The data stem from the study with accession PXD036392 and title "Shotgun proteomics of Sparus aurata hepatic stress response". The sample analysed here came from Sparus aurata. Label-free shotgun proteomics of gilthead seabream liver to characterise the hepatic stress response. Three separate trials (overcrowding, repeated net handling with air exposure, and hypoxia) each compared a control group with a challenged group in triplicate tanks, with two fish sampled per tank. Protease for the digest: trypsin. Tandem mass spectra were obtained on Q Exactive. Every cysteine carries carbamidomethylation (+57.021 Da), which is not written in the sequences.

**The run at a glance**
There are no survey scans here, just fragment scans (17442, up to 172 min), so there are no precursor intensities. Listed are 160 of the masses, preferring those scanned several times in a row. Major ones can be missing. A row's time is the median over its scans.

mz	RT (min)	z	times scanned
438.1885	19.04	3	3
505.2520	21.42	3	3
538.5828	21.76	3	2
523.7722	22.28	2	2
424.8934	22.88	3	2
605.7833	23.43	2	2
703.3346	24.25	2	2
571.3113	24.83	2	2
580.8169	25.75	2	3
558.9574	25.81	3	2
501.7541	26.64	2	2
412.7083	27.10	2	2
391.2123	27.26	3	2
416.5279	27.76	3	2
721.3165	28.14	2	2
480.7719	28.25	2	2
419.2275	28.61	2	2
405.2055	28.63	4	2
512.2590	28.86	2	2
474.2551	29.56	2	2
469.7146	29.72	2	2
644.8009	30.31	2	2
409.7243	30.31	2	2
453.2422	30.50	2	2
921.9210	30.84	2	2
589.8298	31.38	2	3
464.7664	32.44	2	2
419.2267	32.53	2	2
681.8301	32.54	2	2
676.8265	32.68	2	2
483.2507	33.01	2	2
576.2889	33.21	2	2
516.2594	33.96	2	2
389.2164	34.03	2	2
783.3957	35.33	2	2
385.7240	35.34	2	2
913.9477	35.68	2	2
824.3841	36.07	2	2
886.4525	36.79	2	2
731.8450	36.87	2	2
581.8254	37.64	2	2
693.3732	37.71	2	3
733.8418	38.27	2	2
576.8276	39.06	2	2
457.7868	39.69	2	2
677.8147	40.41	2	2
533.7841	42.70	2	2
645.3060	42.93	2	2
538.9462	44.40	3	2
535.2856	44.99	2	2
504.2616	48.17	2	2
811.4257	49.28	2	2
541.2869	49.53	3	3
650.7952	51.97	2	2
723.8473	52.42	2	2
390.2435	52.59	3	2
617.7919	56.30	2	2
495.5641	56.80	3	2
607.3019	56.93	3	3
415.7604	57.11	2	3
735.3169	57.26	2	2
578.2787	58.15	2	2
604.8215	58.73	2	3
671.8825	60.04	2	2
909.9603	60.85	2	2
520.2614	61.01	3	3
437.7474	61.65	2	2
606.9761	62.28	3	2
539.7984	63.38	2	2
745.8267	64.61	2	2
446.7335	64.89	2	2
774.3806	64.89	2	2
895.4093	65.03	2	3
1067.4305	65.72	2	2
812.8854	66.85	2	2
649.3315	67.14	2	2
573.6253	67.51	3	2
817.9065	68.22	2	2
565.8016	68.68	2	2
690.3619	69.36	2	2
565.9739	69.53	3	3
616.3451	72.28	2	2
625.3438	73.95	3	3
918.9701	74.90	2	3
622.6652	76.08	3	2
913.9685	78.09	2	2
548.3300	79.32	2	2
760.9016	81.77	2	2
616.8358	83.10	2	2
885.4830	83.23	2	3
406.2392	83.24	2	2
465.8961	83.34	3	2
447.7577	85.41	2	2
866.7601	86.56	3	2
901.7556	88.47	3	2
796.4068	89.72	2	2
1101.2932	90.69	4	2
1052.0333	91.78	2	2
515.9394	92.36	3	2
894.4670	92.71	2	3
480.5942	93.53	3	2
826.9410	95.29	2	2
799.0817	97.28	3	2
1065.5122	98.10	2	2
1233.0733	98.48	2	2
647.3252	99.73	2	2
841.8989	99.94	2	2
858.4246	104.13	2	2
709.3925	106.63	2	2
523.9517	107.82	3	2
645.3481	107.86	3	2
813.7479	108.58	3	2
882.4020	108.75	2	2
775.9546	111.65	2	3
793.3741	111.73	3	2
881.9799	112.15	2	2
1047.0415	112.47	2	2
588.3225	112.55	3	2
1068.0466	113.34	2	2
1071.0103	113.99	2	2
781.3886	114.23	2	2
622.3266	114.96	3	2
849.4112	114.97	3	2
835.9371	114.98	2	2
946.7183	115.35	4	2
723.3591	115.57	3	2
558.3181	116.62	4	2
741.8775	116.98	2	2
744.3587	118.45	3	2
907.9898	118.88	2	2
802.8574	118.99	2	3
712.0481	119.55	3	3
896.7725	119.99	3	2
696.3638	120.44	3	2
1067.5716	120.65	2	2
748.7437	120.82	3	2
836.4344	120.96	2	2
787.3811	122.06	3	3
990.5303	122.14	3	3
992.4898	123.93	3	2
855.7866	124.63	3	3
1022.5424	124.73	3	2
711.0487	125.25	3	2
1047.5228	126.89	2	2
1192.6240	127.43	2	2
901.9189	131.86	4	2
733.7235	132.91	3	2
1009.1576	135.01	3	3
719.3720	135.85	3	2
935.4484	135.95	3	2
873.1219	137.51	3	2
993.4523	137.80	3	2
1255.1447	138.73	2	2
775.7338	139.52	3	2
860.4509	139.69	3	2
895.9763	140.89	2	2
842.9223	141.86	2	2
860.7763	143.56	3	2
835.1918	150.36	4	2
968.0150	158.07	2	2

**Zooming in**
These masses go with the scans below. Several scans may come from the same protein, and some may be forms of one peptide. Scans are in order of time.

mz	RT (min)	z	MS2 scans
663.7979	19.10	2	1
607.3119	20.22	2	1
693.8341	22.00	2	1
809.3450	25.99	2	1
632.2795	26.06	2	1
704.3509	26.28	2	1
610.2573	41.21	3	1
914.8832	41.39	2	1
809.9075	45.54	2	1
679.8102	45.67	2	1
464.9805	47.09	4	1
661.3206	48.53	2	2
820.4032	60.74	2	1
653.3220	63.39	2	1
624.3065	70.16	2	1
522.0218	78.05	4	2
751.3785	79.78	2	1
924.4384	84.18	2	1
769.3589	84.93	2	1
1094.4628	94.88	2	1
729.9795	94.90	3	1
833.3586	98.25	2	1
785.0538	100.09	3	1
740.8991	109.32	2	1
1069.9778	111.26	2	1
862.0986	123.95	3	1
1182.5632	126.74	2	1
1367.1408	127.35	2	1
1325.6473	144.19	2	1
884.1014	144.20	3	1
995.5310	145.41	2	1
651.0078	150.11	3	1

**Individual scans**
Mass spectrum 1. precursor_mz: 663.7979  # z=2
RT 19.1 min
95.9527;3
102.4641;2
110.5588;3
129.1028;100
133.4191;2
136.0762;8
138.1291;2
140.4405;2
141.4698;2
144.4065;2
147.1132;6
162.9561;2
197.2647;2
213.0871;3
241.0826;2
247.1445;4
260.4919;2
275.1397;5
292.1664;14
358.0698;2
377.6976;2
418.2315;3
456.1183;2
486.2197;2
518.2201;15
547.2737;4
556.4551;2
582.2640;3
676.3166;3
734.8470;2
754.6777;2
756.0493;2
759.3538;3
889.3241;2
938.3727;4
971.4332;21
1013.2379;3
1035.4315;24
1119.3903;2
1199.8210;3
Peaks accounted for:
y1: 147.11
y4: 418.23
y5: 547.27
y6: 676.32
y8: 938.37
y9: 1035.43
y9^2: 518.22
y10^2: 582.26
b2: 292.17
y1-H2O: 129.10
y7-CH4SO: 759.35
y9-CH4SO: 971.43
y9-CH4SO^2: 486.22
b2-NH3: 275.14
Imm-Y: 136.08
Peptide: YKPDM(ox)EEEAAK
Conf.: very strong

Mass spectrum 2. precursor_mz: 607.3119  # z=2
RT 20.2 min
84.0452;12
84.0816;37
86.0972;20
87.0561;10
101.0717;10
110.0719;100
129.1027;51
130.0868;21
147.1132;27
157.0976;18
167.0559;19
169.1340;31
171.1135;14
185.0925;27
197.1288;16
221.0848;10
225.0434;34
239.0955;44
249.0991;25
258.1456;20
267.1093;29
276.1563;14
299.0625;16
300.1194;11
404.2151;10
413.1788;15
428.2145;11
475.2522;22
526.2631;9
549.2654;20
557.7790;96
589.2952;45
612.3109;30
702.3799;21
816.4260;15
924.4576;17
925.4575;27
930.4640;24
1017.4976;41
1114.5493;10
Peaks accounted for:
y1: 147.11
y2: 276.16
y3: 404.22
y4: 475.25
y5: 589.30
y6: 702.38
y7: 816.43
y8: 930.46
y9: 1017.50
y10: 1114.55
y10^2: 557.78
b2: 197.13
y1-H2O: 129.10
y1-NH3: 130.09
y2-H2O: 258.15
y10-NH3^2: 549.27
a2: 169.13
internal PS-CO: 157.10
internal PS: 185.09
internal PSNN: 413.18
internal PSNNI: 526.26
Imm-E-H2O: 84.05
Imm-K-NH3: 84.08
Imm-L/I: 86.10
Imm-N: 87.06
Imm-Q: 101.07
Peptide: VPSNNINAQEK
Conf.: very strong

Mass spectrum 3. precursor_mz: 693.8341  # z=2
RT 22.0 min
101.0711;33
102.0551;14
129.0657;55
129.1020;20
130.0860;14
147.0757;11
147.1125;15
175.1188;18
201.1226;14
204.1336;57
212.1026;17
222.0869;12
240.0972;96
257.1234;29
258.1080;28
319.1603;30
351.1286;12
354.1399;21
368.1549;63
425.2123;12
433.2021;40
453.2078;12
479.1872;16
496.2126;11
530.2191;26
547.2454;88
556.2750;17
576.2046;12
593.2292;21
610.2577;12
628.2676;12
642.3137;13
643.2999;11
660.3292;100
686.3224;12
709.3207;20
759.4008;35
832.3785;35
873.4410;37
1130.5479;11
Peaks accounted for:
y1: 147.11
y2: 204.13
y3: 319.16
y4: 433.20
y5: 547.25
y6: 660.33
y7: 759.40
y8: 873.44
b2: 258.11
b5: 628.27
y1-H2O: 129.10
y1-NH3: 130.09
y5-NH3: 530.22
y6-NH3: 643.30
b2-H2O: 240.10
b3-H2O: 368.15
b4-H2O: 496.21
b5-H2O: 610.26
b6-H2O: 709.32
a1: 102.06
internal QQ: 257.12
Imm-Q: 101.07
Peptide: EQQQNVLNNN(deam)GK
Conf.: very strong

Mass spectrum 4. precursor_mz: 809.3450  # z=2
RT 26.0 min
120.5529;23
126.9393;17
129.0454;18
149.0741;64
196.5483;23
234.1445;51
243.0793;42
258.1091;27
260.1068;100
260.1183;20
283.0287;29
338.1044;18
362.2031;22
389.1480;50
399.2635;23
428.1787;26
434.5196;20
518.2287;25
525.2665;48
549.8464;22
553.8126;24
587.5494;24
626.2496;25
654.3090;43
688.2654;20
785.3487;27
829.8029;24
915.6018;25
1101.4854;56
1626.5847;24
Peaks accounted for:
y2: 234.14
y3: 362.20
y4: 525.27
y5: 654.31
y6: 785.35
y9: 1101.49
b2: 260.11
b3: 389.15
b2-NH3: 243.08
b6-NH3: 688.27
internal QE: 258.11
Peptide: MQEQSTQMEYQSK
Conf.: very strong

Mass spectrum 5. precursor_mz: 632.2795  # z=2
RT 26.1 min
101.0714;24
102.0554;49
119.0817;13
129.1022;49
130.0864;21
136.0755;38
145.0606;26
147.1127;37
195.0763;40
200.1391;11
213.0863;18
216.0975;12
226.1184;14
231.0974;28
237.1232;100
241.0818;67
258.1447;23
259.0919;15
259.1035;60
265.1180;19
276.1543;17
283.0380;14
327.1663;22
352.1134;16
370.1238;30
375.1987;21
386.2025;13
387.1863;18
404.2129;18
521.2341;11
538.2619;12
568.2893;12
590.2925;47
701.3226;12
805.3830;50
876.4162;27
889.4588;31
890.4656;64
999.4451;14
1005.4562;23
Peaks accounted for:
y1: 147.11
y2: 276.15
y3: 404.21
y4: 590.29
y6: 805.38
y7: 876.42
y8: 1005.46
b2: 259.09
y1-H2O: 129.10
y1-NH3: 130.09
y2-H2O: 258.14
y3-H2O: 386.20
y3-NH3: 387.19
y5-NH3: 701.32
b2-H2O: 241.08
b3-H2O: 370.12
a1: 102.06
a2: 231.10
internal SQ: 216.10
Imm-Q: 101.07
Peptide: EEEASQWQEK
Conf.: very strong

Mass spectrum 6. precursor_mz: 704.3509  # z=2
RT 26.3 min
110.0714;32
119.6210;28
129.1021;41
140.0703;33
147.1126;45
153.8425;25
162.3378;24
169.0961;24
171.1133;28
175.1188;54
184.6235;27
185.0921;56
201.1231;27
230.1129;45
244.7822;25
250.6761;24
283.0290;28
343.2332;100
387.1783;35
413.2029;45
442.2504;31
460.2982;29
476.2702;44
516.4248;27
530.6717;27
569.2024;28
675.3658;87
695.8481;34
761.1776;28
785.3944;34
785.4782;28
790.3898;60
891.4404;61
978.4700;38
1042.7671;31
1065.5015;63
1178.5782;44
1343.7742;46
Peaks accounted for:
y1: 147.11
y3: 343.23
y7: 675.37
y8: 790.39
y9: 891.44
y10: 978.47
y11: 1065.50
y12: 1178.58
b2: 230.11
y1-H2O: 129.10
b4-NH3: 413.20
internal SP: 185.09
internal LS: 201.12
Peptide: QTLSSTN(deam)SASSPVK
Conf.: very strong

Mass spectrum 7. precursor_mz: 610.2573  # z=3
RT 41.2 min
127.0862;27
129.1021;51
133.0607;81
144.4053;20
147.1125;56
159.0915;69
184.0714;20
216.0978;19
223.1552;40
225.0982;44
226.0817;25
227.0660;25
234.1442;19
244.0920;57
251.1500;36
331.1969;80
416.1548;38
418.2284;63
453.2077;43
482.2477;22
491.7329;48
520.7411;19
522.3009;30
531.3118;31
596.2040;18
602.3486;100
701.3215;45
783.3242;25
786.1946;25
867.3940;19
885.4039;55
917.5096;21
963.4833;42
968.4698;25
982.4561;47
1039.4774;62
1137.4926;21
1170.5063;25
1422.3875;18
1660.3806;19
Peaks accounted for:
y1: 147.11
y7: 701.32
y9: 885.40
y10: 982.46
y10^2: 491.73
y11: 1039.48
b2: 244.09
y1-H2O: 129.10
y3-H2O^2: 159.09
y9-H2O: 867.39
b2-H2O: 226.08
b2-NH3: 227.07
a2: 216.10
internal NDW: 416.15
Peptide: DQNDWMGPPSHGDGSTK
Conf.: strong

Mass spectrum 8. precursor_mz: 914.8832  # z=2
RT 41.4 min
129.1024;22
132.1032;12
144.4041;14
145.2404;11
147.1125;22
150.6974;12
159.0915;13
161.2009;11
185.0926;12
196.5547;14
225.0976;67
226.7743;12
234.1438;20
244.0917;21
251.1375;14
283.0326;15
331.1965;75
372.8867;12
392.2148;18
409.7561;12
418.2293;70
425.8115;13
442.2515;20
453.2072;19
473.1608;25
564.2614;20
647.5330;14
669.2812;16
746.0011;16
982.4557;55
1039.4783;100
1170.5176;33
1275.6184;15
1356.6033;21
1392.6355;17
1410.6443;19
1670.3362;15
Same neutral mass as scan 7, at another charge and at about the same time. The peaks in common include that scan's b2, y1, y10 and y11.
Peaks accounted for:
y1: 147.11
y4: 392.21
y6: 564.26
y10: 982.46
y11: 1039.48
y12: 1170.52
y13: 1356.60
b2: 244.09
b4: 473.16
y1-H2O: 129.10
Imm-W: 159.09
Peptide: DQNDWMGPPSHGDGSTK
Conf.: very strong

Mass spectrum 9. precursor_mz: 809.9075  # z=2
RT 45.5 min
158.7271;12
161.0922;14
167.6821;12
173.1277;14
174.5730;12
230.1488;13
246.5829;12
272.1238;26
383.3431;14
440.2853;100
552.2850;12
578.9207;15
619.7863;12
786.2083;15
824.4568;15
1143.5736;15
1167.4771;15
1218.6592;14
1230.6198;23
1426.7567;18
Peaks accounted for:
y4: 440.29
y7: 824.46
y10: 1143.57
y11: 1230.62
b3-H2O: 272.12
a2: 161.09
Peptide: TSTVSGFDQQQPPVK
Conf.: strong

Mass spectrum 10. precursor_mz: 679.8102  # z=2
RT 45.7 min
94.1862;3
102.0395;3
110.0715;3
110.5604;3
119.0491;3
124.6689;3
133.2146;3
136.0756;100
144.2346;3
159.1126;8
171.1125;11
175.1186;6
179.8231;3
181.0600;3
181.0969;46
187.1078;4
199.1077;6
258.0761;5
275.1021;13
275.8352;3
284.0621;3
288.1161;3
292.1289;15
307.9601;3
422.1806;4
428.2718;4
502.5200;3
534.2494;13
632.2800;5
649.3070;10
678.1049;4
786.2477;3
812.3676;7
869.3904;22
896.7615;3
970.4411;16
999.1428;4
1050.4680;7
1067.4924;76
Peaks accounted for:
y1: 175.12
y3: 422.18
y5: 649.31
y6: 812.37
y7: 869.39
y8: 970.44
y9: 1067.49
y9^2: 534.25
b2: 292.13
y5-NH3: 632.28
y9-NH3: 1050.47
b2-NH3: 275.10
internal PT-CO: 171.11
internal PT-H2O: 181.10
internal PT: 199.11
Imm-Y: 136.08
Peptide: YQPTGYNLCSR
Conf.: very strong

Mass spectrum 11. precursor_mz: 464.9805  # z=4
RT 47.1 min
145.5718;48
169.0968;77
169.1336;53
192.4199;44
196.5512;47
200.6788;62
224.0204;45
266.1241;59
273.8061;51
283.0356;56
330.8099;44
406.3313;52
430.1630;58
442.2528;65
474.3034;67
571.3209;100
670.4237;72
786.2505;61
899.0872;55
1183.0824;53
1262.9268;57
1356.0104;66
Peaks accounted for:
y5: 571.32
b3: 266.12
Peptide: AGHWTPEAAVEHPEAVR
Conf.: weak

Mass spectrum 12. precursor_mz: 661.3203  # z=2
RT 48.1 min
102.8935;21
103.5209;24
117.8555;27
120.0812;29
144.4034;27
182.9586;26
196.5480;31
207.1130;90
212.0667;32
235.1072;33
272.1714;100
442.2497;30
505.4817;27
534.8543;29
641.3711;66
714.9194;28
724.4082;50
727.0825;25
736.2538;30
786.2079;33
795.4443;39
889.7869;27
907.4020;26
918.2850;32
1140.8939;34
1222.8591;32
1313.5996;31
Peaks accounted for:
y2: 272.17
y6: 641.37
b2: 235.11
y7-CH4SO: 724.41
y8-CH4SO: 795.44
a2: 207.11
Imm-F: 120.08
Peptide: SFNNAM(ox)GVNVPR
Conf.: strong

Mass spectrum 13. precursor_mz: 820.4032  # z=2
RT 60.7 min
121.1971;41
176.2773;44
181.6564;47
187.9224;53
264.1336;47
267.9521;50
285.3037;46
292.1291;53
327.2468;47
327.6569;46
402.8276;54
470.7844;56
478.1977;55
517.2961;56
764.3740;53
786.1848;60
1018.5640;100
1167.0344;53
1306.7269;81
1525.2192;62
Peaks accounted for:
y9: 1018.56
b2: 292.13
y5-CH4SO: 517.30
a2: 264.13
Peptide: QYNSEPIQVM(ox)SISK
Conf.: weak

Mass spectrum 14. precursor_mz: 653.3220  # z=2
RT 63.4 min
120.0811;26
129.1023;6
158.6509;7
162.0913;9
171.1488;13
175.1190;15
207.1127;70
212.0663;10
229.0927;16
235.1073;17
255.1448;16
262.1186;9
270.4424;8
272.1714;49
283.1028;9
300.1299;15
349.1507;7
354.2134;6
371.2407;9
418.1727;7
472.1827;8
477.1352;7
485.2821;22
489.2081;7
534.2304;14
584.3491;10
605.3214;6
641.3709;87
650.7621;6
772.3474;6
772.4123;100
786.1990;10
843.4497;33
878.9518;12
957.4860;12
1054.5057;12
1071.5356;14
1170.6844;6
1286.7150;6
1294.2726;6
Relative to scan 12, the neutral mass is about 16.00 Da lighter. Recurring here: scan 12's b2, y2 and y6.
Peaks accounted for:
y1: 175.12
y2: 272.17
y3: 371.24
y4: 485.28
y5: 584.35
y6: 641.37
y7: 772.41
y8: 843.45
y9: 957.49
y10: 1071.54
b2: 235.11
b3: 349.15
b5: 534.23
y2-NH3: 255.14
y3-NH3: 354.21
y10-NH3: 1054.51
a2: 207.11
internal NN: 229.09
internal FN: 262.12
internal NNA: 300.13
Imm-F: 120.08
Peptide: SFNNAMGVNVPR
Conf.: very strong

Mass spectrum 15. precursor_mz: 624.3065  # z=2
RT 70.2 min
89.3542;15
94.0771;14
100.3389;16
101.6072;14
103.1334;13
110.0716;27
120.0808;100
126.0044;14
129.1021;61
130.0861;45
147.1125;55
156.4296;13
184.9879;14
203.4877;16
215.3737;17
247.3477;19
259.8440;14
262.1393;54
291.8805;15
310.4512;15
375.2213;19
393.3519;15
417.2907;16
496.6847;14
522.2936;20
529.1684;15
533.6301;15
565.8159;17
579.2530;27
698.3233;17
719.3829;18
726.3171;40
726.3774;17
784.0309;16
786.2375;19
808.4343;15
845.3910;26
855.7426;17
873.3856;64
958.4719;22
Peaks accounted for:
y1: 147.11
y2: 262.14
y3: 375.22
y4: 522.29
y6: 726.38
b5: 579.25
b6: 726.32
b7: 873.39
y1-H2O: 129.10
y1-NH3: 130.09
a6: 698.32
a7: 845.39
Imm-F: 120.08
Peptide: RSDYGFFIDK
Conf.: very strong

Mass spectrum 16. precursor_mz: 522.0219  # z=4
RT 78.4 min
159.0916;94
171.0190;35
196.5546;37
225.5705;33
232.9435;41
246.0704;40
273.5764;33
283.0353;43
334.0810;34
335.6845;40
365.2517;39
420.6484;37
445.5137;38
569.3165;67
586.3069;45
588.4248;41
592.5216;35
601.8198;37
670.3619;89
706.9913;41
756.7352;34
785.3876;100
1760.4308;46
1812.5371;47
Peaks accounted for:
y5: 569.32
y6: 670.36
y6^2: 335.68
y7: 785.39
Imm-W: 159.09
Peptide: FSTGANRPGLWIDTGIHSR
Conf.: weak

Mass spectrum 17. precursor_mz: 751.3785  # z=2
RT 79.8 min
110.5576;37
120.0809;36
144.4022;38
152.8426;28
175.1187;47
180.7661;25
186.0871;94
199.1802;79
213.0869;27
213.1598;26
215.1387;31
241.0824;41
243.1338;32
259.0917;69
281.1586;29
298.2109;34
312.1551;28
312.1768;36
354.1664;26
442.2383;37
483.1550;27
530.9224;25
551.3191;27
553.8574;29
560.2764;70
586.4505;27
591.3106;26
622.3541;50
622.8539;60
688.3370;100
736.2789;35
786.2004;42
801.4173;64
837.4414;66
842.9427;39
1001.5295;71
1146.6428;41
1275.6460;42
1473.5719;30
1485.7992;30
Peaks accounted for:
y1: 175.12
y4: 560.28
y5: 688.34
y6: 801.42
y8: 1001.53
b2: 259.09
b2-H2O: 241.08
b3-H2O: 354.17
Peptide: EELESLIQEQQR
Conf.: very strong

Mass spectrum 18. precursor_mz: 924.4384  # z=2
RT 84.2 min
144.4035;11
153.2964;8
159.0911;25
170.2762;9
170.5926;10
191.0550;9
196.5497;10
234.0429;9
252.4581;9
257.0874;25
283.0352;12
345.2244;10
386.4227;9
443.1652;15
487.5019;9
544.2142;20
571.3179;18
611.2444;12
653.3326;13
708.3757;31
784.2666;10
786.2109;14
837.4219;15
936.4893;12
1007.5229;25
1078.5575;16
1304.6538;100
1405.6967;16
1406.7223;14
Peaks accounted for:
y3: 345.22
y5: 571.32
y6: 708.38
y7: 837.42
y8: 936.49
y9: 1007.52
y10: 1078.56
y12: 1304.65
y13: 1405.70
b3: 257.09
b4: 443.17
b5: 544.21
Imm-W: 159.09
Peptide: (fo)-GGNWTPEAAVEHPEAVR
Conf.: strong

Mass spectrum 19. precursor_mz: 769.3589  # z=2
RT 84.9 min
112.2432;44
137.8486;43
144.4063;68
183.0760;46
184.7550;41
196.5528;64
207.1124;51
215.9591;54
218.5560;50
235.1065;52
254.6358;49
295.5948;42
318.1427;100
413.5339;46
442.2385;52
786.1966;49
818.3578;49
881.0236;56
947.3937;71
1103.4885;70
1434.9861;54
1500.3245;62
Peaks accounted for:
y6: 818.36
y7: 947.39
y9: 1103.49
b2: 235.11
b3-H2O: 318.14
a2: 207.11
Peptide: SFTVGVEYDEYTK
Conf.: strong

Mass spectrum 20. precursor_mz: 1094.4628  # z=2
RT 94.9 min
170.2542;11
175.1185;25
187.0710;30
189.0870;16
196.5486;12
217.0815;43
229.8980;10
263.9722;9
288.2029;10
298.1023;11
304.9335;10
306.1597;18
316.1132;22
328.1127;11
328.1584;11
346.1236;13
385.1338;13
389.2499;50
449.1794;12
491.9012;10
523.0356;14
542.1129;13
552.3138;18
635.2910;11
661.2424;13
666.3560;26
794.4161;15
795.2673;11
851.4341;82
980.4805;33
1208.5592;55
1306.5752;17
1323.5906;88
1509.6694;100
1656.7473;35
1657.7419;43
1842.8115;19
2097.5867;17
Peaks accounted for:
y1: 175.12
y2: 288.20
y3: 389.25
y4: 552.31
y5: 666.36
y6: 794.42
y7: 851.43
y8: 980.48
y10: 1208.56
y11: 1323.59
y12: 1509.67
y13: 1656.75
y15: 1842.81
b2: 217.08
b3: 346.12
y11-NH3: 1306.58
b3-H2O: 328.11
b4-H2O: 385.13
b6-H2O: 661.24
a2: 189.09
internal EG: 187.07
internal EEG-H2O: 298.10
internal EEG: 316.11
internal FWD: 449.18
y13 13C: 1657.74
Peptide: SEEGEFWDNNEGQNYTLR
Conf.: very strong

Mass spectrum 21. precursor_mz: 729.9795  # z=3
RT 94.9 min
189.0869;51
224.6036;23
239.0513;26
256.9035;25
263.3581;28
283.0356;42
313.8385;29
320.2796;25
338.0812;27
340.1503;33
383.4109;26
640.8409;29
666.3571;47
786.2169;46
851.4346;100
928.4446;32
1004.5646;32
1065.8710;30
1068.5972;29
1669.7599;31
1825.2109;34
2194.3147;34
Peaks accounted for:
y5: 666.36
y7: 851.43
a2: 189.09
Peptide: SEEGEFWDNNEGQNYTLR
Conf.: weak

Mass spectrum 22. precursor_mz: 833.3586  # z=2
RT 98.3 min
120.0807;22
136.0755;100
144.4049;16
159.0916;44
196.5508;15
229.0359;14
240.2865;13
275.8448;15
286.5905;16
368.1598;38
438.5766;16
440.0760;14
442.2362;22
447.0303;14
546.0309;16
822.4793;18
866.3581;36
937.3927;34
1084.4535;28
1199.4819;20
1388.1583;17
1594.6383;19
Peaks accounted for:
y7: 866.36
y8: 937.39
y9: 1084.45
y10: 1199.48
b3: 368.16
Imm-F: 120.08
Imm-Y: 136.08
Peptide: FGYVDFASEEDMQK
Conf.: strong

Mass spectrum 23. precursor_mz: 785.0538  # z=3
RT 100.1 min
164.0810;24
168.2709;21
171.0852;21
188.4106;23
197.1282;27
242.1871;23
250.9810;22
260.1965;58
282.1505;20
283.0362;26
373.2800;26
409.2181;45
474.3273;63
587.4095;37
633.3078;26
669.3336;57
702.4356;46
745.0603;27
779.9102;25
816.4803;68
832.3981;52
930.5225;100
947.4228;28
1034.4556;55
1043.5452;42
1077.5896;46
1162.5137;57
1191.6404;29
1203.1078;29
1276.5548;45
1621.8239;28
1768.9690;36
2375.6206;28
Peaks accounted for:
y2: 260.20
y3: 373.28
y4: 474.33
y5: 587.41
y6: 702.44
y7: 816.48
y8: 930.52
y9: 1077.59
y10: 1191.64
b4: 409.22
b6: 669.33
b7: 832.40
b8: 947.42
b9: 1034.46
b10: 1162.51
b11: 1276.55
y2-H2O: 242.19
Peptide: AISHPYYN(deam)SQNFNNDITLLK
Conf.: very strong

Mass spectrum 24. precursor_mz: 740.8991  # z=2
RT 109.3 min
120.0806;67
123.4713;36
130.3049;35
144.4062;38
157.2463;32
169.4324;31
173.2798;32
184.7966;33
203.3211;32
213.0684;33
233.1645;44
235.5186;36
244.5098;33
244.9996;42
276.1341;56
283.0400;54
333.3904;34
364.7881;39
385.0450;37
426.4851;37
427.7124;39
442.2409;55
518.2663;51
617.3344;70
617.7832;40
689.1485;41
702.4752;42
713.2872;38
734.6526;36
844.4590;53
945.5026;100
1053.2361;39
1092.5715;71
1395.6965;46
Peaks accounted for:
y5: 518.27
y6: 617.33
y8: 844.46
y9: 945.50
y10: 1092.57
a2: 233.16
Imm-F: 120.08
Peptide: IFQFTNIVSNAAR
Conf.: strong

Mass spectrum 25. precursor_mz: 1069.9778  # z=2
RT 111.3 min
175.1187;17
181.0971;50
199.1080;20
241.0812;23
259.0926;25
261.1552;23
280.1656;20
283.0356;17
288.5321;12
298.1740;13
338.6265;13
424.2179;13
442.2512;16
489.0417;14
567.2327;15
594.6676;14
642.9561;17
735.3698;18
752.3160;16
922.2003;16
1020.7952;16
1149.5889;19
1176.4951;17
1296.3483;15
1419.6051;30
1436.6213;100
Peaks accounted for:
y2: 261.16
y6: 752.32
y9: 1176.50
y11: 1436.62
b2: 259.09
y11-NH3: 1419.61
b2-H2O: 241.08
internal PT-H2O: 181.10
internal PT: 199.11
internal PTV-H2O: 280.17
internal PTV: 298.17
Peptide: EEFPTVPYTHWDFNDNK
Conf.: strong

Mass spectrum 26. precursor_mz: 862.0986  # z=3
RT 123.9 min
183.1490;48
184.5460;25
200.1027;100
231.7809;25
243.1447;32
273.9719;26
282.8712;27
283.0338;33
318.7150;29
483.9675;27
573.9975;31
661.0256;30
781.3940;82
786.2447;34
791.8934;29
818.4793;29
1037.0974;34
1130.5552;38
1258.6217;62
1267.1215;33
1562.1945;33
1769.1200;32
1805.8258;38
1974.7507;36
Peaks accounted for:
y7: 781.39
y10: 1130.56
y12: 1258.62
b3: 200.10
Peptide: GAAAPLISVATNEMGAYSVGPLHSDR
Conf.: weak

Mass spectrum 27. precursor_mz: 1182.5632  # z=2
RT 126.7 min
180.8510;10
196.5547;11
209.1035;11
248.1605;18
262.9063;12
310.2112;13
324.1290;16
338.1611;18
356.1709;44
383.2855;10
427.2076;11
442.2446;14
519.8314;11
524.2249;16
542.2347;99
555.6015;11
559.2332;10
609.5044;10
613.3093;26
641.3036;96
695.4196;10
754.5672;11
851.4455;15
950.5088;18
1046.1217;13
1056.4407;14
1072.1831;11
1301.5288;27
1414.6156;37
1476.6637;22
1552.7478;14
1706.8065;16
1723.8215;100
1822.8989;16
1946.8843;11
Peaks accounted for:
y2: 248.16
y9: 1056.44
y11: 1301.53
y12: 1414.62
y15: 1723.82
y16: 1822.90
b3: 356.17
b4: 427.21
b5: 542.23
b6: 641.30
b8: 851.45
b9: 950.51
y15-NH3: 1706.81
b3-H2O: 338.16
b5-H2O: 524.22
a6: 613.31
internal HA: 209.10
internal VPL: 310.21
internal HAD: 324.13
Peptide: AFHADVPLVLMNSFNTDEDTK
Conf.: strong

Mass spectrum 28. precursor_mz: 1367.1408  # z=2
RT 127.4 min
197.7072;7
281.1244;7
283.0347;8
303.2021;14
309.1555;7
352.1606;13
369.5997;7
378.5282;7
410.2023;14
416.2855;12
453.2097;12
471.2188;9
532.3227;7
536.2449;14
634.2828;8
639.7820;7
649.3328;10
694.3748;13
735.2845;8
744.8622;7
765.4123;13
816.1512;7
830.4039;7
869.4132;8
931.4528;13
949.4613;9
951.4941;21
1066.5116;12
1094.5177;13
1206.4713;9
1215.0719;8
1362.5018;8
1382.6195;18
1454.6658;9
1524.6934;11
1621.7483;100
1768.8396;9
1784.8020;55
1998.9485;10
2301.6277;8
Peaks accounted for:
y3: 303.20
y4: 416.29
y6: 694.37
y7: 765.41
y8: 951.49
y9: 1066.51
y13: 1382.62
y15: 1524.69
y16: 1621.75
y17: 1784.80
y19: 1998.95
b7: 634.28
b10: 949.46
b10-H2O: 931.45
b11-H2O: 1094.52
Peptide: YTSGPGATTIYPAAGGSDDWAYDLGVK
Conf.: strong

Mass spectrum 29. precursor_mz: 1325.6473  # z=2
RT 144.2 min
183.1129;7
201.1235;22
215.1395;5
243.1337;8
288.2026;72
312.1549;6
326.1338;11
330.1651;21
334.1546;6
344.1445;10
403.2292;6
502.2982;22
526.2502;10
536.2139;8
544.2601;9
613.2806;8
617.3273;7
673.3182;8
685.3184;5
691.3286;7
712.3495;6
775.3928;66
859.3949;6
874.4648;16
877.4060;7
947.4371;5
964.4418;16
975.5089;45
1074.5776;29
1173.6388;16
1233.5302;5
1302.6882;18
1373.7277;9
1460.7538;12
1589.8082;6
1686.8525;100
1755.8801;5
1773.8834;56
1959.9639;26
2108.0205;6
Peaks accounted for:
y2: 288.20
y3: 403.23
y4: 502.30
y5: 617.33
y7: 775.39
y8: 874.46
y9: 975.51
y10: 1074.58
y11: 1173.64
y12: 1302.69
y13: 1373.73
y14: 1460.75
y15: 1589.81
y16: 1686.85
y17: 1773.88
y18: 1959.96
b2: 201.12
b3: 330.17
b5: 544.26
b6: 691.33
b7: 877.41
b8: 964.44
y17-H2O: 1755.88
b2-H2O: 183.11
b3-H2O: 312.15
b5-H2O: 526.25
b6-H2O: 673.32
b7-H2O: 859.39
internal IE-CO: 215.14
internal IE: 243.13
internal EVD-H2O: 326.13
internal FW: 334.15
internal EVD: 344.14
internal DFWS: 536.21
internal PESAEV: 613.28
Peptide: SIEVDFWSPESAEVVTVGTDVDIR
Conf.: very strong

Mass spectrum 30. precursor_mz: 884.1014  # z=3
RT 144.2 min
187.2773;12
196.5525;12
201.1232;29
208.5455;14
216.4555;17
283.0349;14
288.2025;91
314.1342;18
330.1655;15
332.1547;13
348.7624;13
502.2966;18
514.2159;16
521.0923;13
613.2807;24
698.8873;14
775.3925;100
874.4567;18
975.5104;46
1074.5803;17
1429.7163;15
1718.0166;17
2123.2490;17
The same neutral mass as scan 29, in a different charge state and at about the same time. Recurring here: scan 29's b2, b3, y2, y4, y7, y8, y9 and y10.
Peaks accounted for:
y2: 288.20
y4: 502.30
y7: 775.39
y8: 874.46
y9: 975.51
y10: 1074.58
b2: 201.12
b3: 330.17
internal SPE: 314.13
internal PESAE: 514.22
internal PESAEV: 613.28
Peptide: SIEVDFWSPESAEVVTVGTDVDIR
Conf.: strong

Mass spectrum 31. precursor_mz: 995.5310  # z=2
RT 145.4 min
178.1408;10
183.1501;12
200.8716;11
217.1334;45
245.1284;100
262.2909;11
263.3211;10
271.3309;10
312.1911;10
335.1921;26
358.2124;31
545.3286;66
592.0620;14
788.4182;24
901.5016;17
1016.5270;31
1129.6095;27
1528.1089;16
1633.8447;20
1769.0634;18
Peaks accounted for:
y3: 335.19
y5: 545.33
y8: 788.42
y9: 901.50
y10: 1016.53
y11: 1129.61
b2: 245.13
b3: 358.21
a2: 217.13
internal PIT: 312.19
Peptide: PFIFQEVIDLGGEPITSK
Conf.: strong

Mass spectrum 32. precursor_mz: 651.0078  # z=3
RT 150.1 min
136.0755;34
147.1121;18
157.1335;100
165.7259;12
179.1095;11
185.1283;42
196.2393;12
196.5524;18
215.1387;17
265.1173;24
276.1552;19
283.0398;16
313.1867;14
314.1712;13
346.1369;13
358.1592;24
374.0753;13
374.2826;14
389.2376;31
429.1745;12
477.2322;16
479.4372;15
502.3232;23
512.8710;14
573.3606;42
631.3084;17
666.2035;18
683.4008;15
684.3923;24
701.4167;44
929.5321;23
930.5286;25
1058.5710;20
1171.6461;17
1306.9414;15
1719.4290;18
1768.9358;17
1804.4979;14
Peaks accounted for:
y1: 147.11
y2: 276.16
y3: 389.24
y4: 502.32
y5: 573.36
y6: 701.42
y8: 929.53
y9: 1058.57
y10: 1171.65
b2: 185.13
b3: 314.17
b4: 477.23
y6-H2O: 683.40
y6-NH3: 684.39
b6-H2O: 631.31
a2: 157.13
internal LQA: 313.19
internal IED: 358.16
Imm-Y: 136.08
y8 13C: 930.53
Peptide: AIEYATMIEDLQALLEK
Conf.: very strong

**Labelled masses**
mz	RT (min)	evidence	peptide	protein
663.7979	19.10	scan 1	YKPDM(ox)EEEAAK	PSMB7
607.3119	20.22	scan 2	VPSNNINAQEK	larp1b
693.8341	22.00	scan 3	EQQQNVLNNN(deam)GK	larp1b
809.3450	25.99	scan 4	MQEQSTQMEYQSK	ATAD3A
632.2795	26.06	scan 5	EEEASQWQEK	MSN
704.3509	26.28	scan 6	QTLSSTN(deam)SASSPVK	larp1b
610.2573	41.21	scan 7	DQNDWMGPPSHGDGSTK	Alpha-amylase (A0A671YDE8)
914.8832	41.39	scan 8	DQNDWMGPPSHGDGSTK	Alpha-amylase (A0A671YDE8)
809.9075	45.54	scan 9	TSTVSGFDQQQPPVK	ITSN1
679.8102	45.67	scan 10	YQPTGYNLCSR	Alpha-amylase (A0A671YDE8)
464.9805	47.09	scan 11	AGHWTPEAAVEHPEAVR (uncertain)	a variant or close relative of Betaine--homocysteine S-methyltransferase 1-like (A0A671UW19), if the peptide is right
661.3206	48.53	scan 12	SFNNAM(ox)GVNVPR	UGP2
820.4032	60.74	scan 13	QYNSEPIQVM(ox)SISK (uncertain)	CHTRI, if the peptide is right
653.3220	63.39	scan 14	SFNNAMGVNVPR	UGP2
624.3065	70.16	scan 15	RSDYGFFIDK	SARDH
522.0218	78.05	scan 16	FSTGANRPGLWIDTGIHSR (uncertain)	CPA1, if the peptide is right
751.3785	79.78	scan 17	EELESLIQEQQR	ADD3
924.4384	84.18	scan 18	(fo)-GGNWTPEAAVEHPEAVR	a variant or close relative of Betaine--homocysteine S-methyltransferase 1-like (A0A671UW19)
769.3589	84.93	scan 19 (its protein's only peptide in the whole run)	SFTVGVEYDEYTK	RBP2 (rests on one peptide)
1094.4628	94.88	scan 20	SEEGEFWDNNEGQNYTLR	PPP1R3G
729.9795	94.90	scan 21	SEEGEFWDNNEGQNYTLR (uncertain)	PPP1R3G, if the peptide is right
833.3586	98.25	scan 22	FGYVDFASEEDMQK	ncl
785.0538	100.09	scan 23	AISHPYYN(deam)SQNFNNDITLLK	CHTRI
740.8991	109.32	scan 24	IFQFTNIVSNAAR	ISOC2
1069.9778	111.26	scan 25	EEFPTVPYTHWDFNDNK	Alpha-amylase (A0A671YDE8)
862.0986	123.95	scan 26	GAAAPLISVATNEMGAYSVGPLHSDR (uncertain)	NOMO2, if the peptide is right
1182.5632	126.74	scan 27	AFHADVPLVLMNSFNTDEDTK	UGP2
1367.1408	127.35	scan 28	YTSGPGATTIYPAAGGSDDWAYDLGVK	CPB1
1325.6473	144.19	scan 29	SIEVDFWSPESAEVVTVGTDVDIR	CPB1
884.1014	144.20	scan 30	SIEVDFWSPESAEVVTVGTDVDIR	CPB1
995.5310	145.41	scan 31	PFIFQEVIDLGGEPITSK	Alpha-amylase (A0A671YDE8)
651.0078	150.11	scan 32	AIEYATMIEDLQALLEK	CPA1

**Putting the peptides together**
- Scans 2, 3 and 6: 3 peptides of La ribonucleoprotein 1B (larp1b, A0A671XEP1). These scans cover residues 109-119, 159-170 and 492-505 of its 1107 residues.
- Scans 7, 8, 10, 25 and 31: 4 peptides of Alpha-amylase (LOC115571918, A0A671YDE8). These scans cover residues 99-109, 161-177, 265-282 and 390-406 of its 534 residues.
- Scans 12, 14 and 27: 2 peptides of UTP--glucose-1-phosphate uridylyltransferase (UGP2, A0A671WT44). These scans cover residues 150-170 and 376-387 of its 506 residues.
- Scans 28, 29 and 30: 2 peptides of Carboxypeptidase B (CPB1, A0A671XNG6). These scans cover residues 46-69 and 346-372 of its 417 residues.